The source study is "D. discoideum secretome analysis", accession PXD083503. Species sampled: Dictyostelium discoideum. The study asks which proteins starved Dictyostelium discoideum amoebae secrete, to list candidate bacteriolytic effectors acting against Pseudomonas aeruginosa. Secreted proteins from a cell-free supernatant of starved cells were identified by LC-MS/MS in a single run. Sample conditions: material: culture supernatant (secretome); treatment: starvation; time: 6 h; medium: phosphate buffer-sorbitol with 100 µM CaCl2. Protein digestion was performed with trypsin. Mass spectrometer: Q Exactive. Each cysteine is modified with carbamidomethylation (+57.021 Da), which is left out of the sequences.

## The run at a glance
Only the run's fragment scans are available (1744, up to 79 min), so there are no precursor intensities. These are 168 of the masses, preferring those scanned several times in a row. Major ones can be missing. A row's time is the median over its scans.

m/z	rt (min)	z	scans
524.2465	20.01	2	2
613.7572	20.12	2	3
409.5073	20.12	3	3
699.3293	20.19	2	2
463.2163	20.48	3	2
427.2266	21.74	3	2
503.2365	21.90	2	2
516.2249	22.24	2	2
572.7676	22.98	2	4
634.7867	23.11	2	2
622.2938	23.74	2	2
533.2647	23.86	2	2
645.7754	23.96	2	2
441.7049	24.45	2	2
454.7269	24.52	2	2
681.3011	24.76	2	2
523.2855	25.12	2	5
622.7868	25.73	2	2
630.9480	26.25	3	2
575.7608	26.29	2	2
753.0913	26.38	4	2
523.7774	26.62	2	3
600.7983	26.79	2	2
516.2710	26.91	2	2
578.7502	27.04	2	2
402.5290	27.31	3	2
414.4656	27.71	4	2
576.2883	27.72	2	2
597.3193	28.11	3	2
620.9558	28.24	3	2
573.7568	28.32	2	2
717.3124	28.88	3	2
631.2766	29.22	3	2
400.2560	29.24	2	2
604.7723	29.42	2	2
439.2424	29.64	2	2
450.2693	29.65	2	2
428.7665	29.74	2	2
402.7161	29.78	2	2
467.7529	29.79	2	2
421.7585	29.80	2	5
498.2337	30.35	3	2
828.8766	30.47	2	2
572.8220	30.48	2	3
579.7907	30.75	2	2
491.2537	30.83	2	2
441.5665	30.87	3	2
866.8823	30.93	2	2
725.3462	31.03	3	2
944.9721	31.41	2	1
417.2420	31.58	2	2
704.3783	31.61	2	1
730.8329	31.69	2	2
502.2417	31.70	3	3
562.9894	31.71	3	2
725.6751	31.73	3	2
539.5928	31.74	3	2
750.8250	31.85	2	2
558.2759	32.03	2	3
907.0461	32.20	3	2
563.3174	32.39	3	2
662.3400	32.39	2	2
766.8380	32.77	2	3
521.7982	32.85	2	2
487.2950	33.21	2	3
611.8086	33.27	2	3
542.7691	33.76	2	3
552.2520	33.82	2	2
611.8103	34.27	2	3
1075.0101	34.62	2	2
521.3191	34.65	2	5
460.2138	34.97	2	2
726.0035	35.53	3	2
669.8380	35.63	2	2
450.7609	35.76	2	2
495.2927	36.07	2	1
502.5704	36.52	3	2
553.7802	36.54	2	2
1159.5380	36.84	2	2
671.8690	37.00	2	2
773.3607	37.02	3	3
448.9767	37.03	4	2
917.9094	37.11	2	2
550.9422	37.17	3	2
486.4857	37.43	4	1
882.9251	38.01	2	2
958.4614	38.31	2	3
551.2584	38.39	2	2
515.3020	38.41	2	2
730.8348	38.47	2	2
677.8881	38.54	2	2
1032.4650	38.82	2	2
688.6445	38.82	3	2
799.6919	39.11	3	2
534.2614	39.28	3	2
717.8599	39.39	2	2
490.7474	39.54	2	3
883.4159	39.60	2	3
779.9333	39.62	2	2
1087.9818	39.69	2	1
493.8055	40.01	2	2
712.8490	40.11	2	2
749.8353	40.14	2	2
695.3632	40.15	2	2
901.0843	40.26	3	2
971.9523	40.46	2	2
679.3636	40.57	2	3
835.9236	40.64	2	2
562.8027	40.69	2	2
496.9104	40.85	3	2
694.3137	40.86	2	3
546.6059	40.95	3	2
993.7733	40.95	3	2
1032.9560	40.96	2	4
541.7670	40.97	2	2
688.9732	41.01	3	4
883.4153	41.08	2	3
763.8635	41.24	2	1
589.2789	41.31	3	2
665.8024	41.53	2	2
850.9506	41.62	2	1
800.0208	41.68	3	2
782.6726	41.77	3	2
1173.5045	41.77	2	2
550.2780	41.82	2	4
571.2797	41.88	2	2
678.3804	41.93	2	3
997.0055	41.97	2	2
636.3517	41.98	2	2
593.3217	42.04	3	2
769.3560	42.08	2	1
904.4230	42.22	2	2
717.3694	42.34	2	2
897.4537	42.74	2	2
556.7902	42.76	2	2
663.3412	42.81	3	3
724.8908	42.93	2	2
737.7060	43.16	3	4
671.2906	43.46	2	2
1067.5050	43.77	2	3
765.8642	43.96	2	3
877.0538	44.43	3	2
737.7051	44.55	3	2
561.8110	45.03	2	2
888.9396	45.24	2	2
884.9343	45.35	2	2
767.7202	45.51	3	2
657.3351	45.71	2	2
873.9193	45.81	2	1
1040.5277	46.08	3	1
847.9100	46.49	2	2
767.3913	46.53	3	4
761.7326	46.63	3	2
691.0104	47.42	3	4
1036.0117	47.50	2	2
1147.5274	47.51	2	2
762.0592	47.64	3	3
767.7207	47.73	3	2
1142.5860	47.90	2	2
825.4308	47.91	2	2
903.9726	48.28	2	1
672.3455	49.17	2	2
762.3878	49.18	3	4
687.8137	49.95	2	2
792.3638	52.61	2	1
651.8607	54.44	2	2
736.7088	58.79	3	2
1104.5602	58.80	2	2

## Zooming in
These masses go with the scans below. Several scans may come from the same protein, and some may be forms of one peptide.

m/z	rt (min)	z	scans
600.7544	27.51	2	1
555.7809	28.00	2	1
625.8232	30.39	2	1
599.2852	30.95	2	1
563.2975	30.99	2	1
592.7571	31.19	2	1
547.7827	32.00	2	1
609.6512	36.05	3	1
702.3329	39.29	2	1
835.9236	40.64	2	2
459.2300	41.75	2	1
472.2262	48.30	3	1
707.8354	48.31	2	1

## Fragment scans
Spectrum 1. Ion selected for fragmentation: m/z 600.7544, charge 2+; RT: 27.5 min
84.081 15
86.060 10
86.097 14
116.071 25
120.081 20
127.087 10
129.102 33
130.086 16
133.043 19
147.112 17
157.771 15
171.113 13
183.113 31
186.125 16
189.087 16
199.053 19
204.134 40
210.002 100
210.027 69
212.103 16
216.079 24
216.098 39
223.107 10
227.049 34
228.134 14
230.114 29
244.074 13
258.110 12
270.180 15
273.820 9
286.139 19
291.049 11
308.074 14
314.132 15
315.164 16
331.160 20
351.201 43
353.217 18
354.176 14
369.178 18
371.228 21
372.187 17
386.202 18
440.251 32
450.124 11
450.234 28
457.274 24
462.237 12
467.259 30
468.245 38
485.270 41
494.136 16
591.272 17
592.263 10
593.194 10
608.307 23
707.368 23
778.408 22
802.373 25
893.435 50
Fragment annotation:
* 84.081 = imm K-NH3
* 120.081 = imm F
* 129.102 = y1-H2O
* 130.086 = y1-NH3
* 133.043 = a1
* 147.112 = y1
* 186.125 = y2-H2O
* 204.134 = y2
* 244.074 = b2-CH4SO
* 286.139 = internal-DAV
* 308.074 = b2
* 351.201 = y3
* 462.237 = y4-H2O
* 494.136 = b4
* 591.272 = y5-NH3
* 608.307 = y5
* 707.368 = y6
* 778.408 = y7
* 893.435 = y8
Leading candidate: CM(ox)DAVQEFGK
Confidence in the match: almost certain, 99%
Close rivals: none found
Protein: Autocrine proliferation repressor protein A (aprA, Q5XM24)

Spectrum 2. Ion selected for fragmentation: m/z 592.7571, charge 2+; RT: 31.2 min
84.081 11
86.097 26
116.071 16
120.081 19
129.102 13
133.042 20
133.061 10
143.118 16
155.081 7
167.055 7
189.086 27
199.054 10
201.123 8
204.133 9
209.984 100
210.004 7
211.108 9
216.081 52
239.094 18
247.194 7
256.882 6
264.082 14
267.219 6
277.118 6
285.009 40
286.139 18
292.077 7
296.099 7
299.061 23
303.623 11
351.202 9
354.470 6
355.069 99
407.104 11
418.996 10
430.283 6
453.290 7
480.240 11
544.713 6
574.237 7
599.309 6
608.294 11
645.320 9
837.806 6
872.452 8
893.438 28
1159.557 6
Against scan 1, this peptide measures about 15.99 Da lighter. Shared peaks include scan 1's y2, y3 and y8. Shifted by that mass: that scan's b2 to 292.077.
Fragment annotation:
* 84.081 = imm K-NH3
* 120.081 = imm F
* 129.102 = y1-H2O
* 133.042 = a1
* 204.133 = y2
* 264.082 = a2
* 292.077 = b2
* 351.202 = y3
* 407.104 = b3
* 480.240 = y4
* 893.438 = y8
Leading candidate: CMDAVQEFGK
Confidence in the match: almost certain, 99%
Close rivals: none found
Protein: Autocrine proliferation repressor protein A (aprA, Q5XM24)

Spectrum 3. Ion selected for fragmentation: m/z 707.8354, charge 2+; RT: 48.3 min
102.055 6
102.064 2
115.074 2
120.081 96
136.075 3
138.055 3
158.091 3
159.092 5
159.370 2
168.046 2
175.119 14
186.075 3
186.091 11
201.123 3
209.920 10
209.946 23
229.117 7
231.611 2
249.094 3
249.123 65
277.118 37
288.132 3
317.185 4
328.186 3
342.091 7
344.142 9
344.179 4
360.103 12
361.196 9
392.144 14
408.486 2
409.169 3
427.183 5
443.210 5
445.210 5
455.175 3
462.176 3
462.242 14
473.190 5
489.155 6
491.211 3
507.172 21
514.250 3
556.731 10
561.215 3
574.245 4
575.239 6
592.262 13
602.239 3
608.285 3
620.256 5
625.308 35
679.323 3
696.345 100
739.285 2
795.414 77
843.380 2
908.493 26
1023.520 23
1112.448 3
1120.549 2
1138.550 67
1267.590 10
Fragment annotation:
* 102.055 = imm E
* 120.081 = imm F
* 136.075 = imm Y
* 158.091 = y1-NH3
* 159.092 = imm W
* 175.119 = y1
* 201.123 = internal-DL-CO
* 229.117 = internal-DL
* 249.123 = a2
* 277.118 = b2
* 288.132 = internal-TW
* 328.186 = internal-DLV
* 342.091 = internal-EDD-H2O
* 344.142 = internal-DDL
* 360.103 = internal-EDD
* 361.196 = y2
* 392.144 = b3
* 443.210 = internal-DDLV
* 462.242 = y3
* 473.190 = internal-EDDL
* 489.155 = b4-H2O
* 507.172 = b4
* 592.262 = a5
* 602.239 = b5-H2O
* 608.285 = y4-NH3
* 620.256 = b5
* 625.308 = y4
* 679.323 = y5-NH3
* 696.345 = y5
* 795.414 = y6
* 908.493 = y7
* 1023.520 = y8
* 1120.549 = y9-H2O
* 1138.550 = y9
* 1267.590 = y10
Leading candidate: FEDDLVAYTWR
Confidence in the match: almost certain, 99%
Close rivals: none found
Protein: Autocrine proliferation repressor protein A (aprA, Q5XM24)

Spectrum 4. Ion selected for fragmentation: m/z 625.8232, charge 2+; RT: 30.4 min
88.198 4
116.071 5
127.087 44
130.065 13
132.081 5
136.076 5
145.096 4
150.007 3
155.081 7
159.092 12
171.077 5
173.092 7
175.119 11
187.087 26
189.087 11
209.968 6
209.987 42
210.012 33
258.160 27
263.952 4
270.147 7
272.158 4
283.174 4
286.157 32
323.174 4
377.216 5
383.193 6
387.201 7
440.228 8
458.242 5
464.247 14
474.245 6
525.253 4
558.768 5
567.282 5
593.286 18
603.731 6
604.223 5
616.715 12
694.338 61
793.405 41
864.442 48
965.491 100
Fragment annotation:
* 145.096 = internal-TA-CO
* 155.081 = internal-TA-H2O
* 159.092 = imm W
* 171.077 = internal-ST-H2O
* 173.092 = internal-TA
* 175.119 = y1
* 189.087 = internal-ST
* 258.160 = a2
* 272.158 = internal-TAV
* 286.157 = b2
* 377.216 = y3
* 387.201 = b3
* 440.228 = b4-H2O
* 458.242 = b4
* 464.247 = y4
* 474.245 = y9-H2O++
* 567.282 = y10-H2O++
* 593.286 = y5
* 694.338 = y6
* 793.405 = y7
* 864.442 = y8
* 965.491 = y9
Leading candidate: VWTAVTESTTR
Confidence in the match: almost certain, 99%
Close rivals: none found
Protein: Autocrine proliferation repressor protein A (aprA, Q5XM24)

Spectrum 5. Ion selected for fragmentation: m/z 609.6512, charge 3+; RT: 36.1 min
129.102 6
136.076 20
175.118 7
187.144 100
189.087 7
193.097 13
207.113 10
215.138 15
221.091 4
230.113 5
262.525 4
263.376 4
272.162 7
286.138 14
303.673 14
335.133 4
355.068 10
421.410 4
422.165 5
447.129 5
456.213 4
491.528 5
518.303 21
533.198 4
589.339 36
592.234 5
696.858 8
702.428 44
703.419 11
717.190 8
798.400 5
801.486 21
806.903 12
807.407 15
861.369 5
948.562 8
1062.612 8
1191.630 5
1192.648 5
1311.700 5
Fragment annotation:
* 136.076 = imm Y
* 175.118 = y1
* 187.144 = a2
* 193.097 = internal-GY-CO
* 215.138 = b2
* 221.091 = internal-GY
* 272.162 = b3
* 335.133 = internal-GYN
* 422.165 = internal-GYNS
* 518.303 = y5
* 589.339 = y6
* 696.858 = y13++
* 702.428 = y7
* 798.400 = y15-NH3++
* 801.486 = y8
* 806.903 = y15++
* 807.407 = y15++ 13C
* 861.369 = b8-H2O
* 948.562 = y9
* 1062.612 = y10
* 1191.630 = y11
Leading candidate: TIGYNSENFVIAGASKR
Confidence in the match: almost certain, 99%
Close rivals: none found
Protein: Autocrine proliferation repressor protein A (aprA, Q5XM24)

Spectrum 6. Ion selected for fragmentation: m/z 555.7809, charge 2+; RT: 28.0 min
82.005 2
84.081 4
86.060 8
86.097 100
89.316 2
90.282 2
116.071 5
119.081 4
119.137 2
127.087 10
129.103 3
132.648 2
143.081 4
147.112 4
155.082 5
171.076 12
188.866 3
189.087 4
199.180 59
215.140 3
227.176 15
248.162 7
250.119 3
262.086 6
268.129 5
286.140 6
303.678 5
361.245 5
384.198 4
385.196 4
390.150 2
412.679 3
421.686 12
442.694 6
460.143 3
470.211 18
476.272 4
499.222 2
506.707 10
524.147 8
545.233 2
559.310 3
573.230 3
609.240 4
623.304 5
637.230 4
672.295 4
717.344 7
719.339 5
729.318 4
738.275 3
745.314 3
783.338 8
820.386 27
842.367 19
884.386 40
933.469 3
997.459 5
Fragment annotation:
* 84.081 = imm K-NH3
* 86.097 = imm L/I
* 129.103 = y1-H2O
* 147.112 = y1
* 199.180 = a2
* 215.140 = internal-IT
* 227.176 = b2
* 248.162 = y2
* 262.086 = internal-TC
* 361.245 = y3
* 442.694 = y7++
* 476.272 = y4
* 524.147 = internal-TCM(ox)D
* 559.310 = y5-CH4SO
* 623.304 = y5
* 719.339 = y6-CH4SO
* 783.338 = y6
* 820.386 = y7-CH4SO
* 884.386 = y7
* 933.469 = y8-CH4SO
* 997.459 = y8
Leading candidate: IITCM(ox)DITK
Confidence in the match: almost certain, 99%
Close rivals: none found
Protein: Autocrine proliferation repressor protein A (aprA, Q5XM24)

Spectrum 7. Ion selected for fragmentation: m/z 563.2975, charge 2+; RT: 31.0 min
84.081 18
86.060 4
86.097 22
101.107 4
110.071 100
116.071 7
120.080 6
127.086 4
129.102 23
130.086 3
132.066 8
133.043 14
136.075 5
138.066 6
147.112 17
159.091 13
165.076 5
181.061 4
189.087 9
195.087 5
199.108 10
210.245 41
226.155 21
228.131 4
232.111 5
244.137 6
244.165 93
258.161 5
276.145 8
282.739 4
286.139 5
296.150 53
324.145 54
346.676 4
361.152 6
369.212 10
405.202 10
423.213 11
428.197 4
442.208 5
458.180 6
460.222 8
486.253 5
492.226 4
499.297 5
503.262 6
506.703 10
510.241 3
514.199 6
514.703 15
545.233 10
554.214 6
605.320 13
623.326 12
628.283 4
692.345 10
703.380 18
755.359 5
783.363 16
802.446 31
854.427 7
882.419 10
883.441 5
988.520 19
Fragment annotation:
* 84.081 = imm K-NH3
* 86.097 = imm L/I
* 101.107 = imm K
* 110.071 = imm H
* 129.102 = y1-H2O
* 130.086 = y1-NH3
* 133.043 = imm C(cam)
* 147.112 = y1
* 159.091 = imm W
* 226.155 = y2-H2O
* 244.165 = y2
* 296.150 = a2
* 324.145 = b2
* 361.152 = internal-SIC
* 405.202 = b3-H2O
* 423.213 = b3
* 460.222 = internal-VSIC
* 486.253 = y8-NH3++
* 503.262 = y4
* 510.241 = b4
* 605.320 = b5-H2O
* 623.326 = b5
* 703.380 = y6
* 755.359 = a6
* 783.363 = b6
* 802.446 = y7
* 854.427 = a7
* 882.419 = b7
* 988.520 = y8
Leading candidate: HWVSICVPK
Confidence in the match: almost certain, 99%
Close rivals: none found
Protein: Autocrine proliferation repressor protein A (aprA, Q5XM24)

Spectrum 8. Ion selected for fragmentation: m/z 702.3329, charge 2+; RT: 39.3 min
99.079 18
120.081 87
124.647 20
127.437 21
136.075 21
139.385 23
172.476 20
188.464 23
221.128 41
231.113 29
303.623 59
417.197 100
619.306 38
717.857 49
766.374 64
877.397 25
Fragment annotation:
* 120.081 = imm F
* 221.128 = a2
* 231.113 = b2-H2O
* 619.306 = y6
* 766.374 = y7
* 877.397 = y8-NH3
Leading candidate: FTFNQFGAQDTK
Confidence in the match: about even, 60%
Close rivals: none found
Protein: Ponticulin-like protein C1 (ponC1, Q54LC2) (or a close relative), if the peptide is right

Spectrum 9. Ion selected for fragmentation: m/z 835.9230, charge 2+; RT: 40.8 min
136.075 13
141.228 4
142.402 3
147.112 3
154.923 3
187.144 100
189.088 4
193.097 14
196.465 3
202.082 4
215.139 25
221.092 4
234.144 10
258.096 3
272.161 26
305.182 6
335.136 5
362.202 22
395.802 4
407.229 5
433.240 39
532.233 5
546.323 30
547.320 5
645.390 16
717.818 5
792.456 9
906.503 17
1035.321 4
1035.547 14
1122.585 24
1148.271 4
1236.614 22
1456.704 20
Against scan 5, this peptide measures about 156.10 Da lighter. Shared peaks include scan 5's b2 and b3. Shifted by that mass: that scan's y5 to 362.202 (y4 here), y6 to 433.240 (y5 here), y7 to 546.323 (y6 here), y8 to 645.390 (y7 here), y9 to 792.456 (y8 here).
Fragment annotation:
* 136.075 = imm Y
* 147.112 = y1
* 187.144 = a2
* 193.097 = internal-GY-CO
* 202.082 = internal-NS
* 215.139 = b2
* 221.092 = internal-GY
* 234.144 = y2
* 272.161 = b3
* 305.182 = y3
* 335.136 = internal-GYN
* 362.202 = y4
* 433.240 = y5
* 532.233 = b5-NH3
* 546.323 = y6
* 645.390 = y7
* 792.456 = y8
* 906.503 = y9
* 1035.547 = y10
* 1122.585 = y11
* 1236.614 = y12
* 1456.704 = y14
Leading candidate: TIGYNSENFVIAGASK
Confidence in the match: almost certain, 99%
Close rivals: none found
Protein: Autocrine proliferation repressor protein A (aprA, Q5XM24)

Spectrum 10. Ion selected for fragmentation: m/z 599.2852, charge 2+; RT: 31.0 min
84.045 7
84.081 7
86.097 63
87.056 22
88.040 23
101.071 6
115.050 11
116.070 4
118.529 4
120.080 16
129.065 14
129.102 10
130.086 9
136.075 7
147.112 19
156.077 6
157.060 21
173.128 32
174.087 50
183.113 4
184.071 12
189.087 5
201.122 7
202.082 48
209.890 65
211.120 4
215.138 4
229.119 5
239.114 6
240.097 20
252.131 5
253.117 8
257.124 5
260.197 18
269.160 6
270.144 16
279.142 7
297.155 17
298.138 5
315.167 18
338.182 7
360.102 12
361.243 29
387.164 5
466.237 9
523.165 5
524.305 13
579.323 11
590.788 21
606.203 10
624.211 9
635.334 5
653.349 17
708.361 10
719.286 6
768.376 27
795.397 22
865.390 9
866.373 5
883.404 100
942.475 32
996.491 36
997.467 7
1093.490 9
Fragment annotation:
* 84.045 = imm E-H2O
* 84.081 = imm K-NH3
* 86.097 = imm L/I
* 87.056 = a1
* 88.040 = imm D
* 129.102 = y1-H2O
* 130.086 = y1-NH3
* 136.075 = imm Y
* 147.112 = y1
* 173.128 = internal-SI-CO
* 174.087 = a2
* 183.113 = internal-SI-H2O
* 184.071 = b2-H2O
* 201.122 = internal-SI
* 202.082 = b2
* 215.138 = internal-TL
* 229.119 = internal-ID
* 260.197 = y2
* 297.155 = b3-H2O
* 298.138 = b3-NH3
* 315.167 = b3
* 360.102 = internal-DDE
* 361.243 = y3
* 523.165 = internal-DDEY
* 524.305 = y4
* 635.334 = y5-H2O
* 653.349 = y5
* 768.376 = y6
* 865.390 = y7-H2O
* 866.373 = y7-NH3
* 883.404 = y7
* 996.491 = y8
Leading candidate: NSIDDEYTLK
Confidence in the match: almost certain, 99%
Close rivals: none found
Protein: Autocrine proliferation repressor protein A (aprA, Q5XM24)

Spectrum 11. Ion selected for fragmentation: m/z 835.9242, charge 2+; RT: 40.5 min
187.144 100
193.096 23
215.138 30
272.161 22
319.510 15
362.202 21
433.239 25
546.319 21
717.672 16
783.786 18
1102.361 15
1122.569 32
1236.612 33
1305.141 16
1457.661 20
The same precursor as scan 9 and at about the same time. The peaks in common include scan 9's b2, b3, y4, y5, y6, y11 and y12.
Fragment annotation:
* 187.144 = a2
* 215.138 = b2
* 272.161 = b3
* 362.202 = y4
* 433.239 = y5
* 546.319 = y6
* 1122.569 = y11
* 1236.612 = y12
Leading candidate: TIGYNSENFVIAGASK
Confidence in the match: highly likely, 90%
Close rivals: none found
Protein: Autocrine proliferation repressor protein A (aprA, Q5XM24)

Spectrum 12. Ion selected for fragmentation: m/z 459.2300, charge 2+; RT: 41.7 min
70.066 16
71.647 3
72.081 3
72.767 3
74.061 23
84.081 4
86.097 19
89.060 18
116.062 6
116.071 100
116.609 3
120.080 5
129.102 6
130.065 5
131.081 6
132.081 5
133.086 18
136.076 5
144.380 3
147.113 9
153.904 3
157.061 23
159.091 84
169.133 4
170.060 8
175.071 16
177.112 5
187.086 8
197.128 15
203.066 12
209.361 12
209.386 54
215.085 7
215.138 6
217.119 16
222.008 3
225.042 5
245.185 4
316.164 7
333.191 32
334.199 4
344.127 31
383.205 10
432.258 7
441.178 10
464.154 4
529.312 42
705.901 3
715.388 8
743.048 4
Fragment annotation:
* 70.066 = imm P
* 72.081 = imm V
* 84.081 = imm K-NH3
* 129.102 = y1-H2O
* 147.113 = y1
* 159.091 = imm W
* 175.071 = a2
* 203.066 = b2
* 316.164 = y2-NH3
* 333.191 = y2
* 383.205 = internal-WPV
* 432.258 = y3
* 529.312 = y4
* 715.388 = y5
Leading candidate: SDWPVWK
Confidence in the match: almost certain, 99%
Close rivals: none found
Protein: Autocrine proliferation repressor protein A (aprA, Q5XM24)

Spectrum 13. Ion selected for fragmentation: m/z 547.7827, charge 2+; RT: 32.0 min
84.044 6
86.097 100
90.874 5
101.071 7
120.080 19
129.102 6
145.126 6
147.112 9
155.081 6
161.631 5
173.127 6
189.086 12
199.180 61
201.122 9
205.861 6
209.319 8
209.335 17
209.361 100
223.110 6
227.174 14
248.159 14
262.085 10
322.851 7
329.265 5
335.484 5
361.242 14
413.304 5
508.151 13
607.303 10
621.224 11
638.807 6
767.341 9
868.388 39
Relative to scan 6, this peptide measures about 16.00 Da lighter. Recurring here: scan 6's b2, y1, y2 and y3. Shifted by that mass: that scan's y5 to 607.303, y6 to 767.341, y7 to 868.388.
Fragment annotation:
* 86.097 = imm L/I
* 129.102 = y1-H2O
* 147.112 = y1
* 199.180 = a2
* 227.174 = b2
* 248.159 = y2
* 262.085 = internal-TC
* 361.242 = y3
* 508.151 = internal-TCMD
* 607.303 = y5
* 767.341 = y6
* 868.388 = y7
Leading candidate: IITCMDITK
Confidence in the match: almost certain, 99%
Close rivals: none found
Protein: Autocrine proliferation repressor protein A (aprA, Q5XM24)

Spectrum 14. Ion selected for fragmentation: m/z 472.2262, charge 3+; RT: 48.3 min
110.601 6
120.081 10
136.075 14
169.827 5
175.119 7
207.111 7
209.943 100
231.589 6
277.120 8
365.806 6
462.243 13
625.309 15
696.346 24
The same neutral mass as scan 3, in a different charge state and at about the same time. Recurring here: that scan's b2, y1, y3, y4 and y5.
Fragment annotation:
* 120.081 = imm F
* 136.075 = imm Y
* 175.119 = y1
* 277.120 = b2
* 462.243 = y3
* 625.309 = y4
* 696.346 = y5
Leading candidate: FEDDLVAYTWR
Confidence in the match: almost certain, 99%
Close rivals: none found
Protein: Autocrine proliferation repressor protein A (aprA, Q5XM24)

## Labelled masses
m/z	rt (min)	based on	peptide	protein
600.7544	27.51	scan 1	CM(ox)DAVQEFGK	aprA
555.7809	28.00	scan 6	IITCM(ox)DITK	aprA
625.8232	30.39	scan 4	VWTAVTESTTR	aprA
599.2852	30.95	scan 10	NSIDDEYTLK	aprA
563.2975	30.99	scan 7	HWVSICVPK	aprA
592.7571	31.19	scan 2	CMDAVQEFGK	aprA
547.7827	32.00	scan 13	IITCMDITK	aprA
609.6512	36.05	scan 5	TIGYNSENFVIAGASKR	aprA
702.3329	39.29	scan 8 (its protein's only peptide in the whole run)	FTFNQFGAQDTK (uncertain)	ponC1 (or a close relative), if the peptide is right (rests on one peptide)
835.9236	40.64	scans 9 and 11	TIGYNSENFVIAGASK	aprA
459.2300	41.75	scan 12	SDWPVWK	aprA
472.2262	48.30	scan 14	FEDDLVAYTWR	aprA
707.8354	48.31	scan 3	FEDDLVAYTWR	aprA

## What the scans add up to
- Scans 1, 2, 3, 4, 5, 6, 7, 9, 10, 11, 12, 13 and 14: 9 peptides of Autocrine proliferation repressor protein A (aprA, Q5XM24). These scans cover residues 62-77, 138-148, 172-198, 379-389, 394-402 and 447-456 of its 494 residues.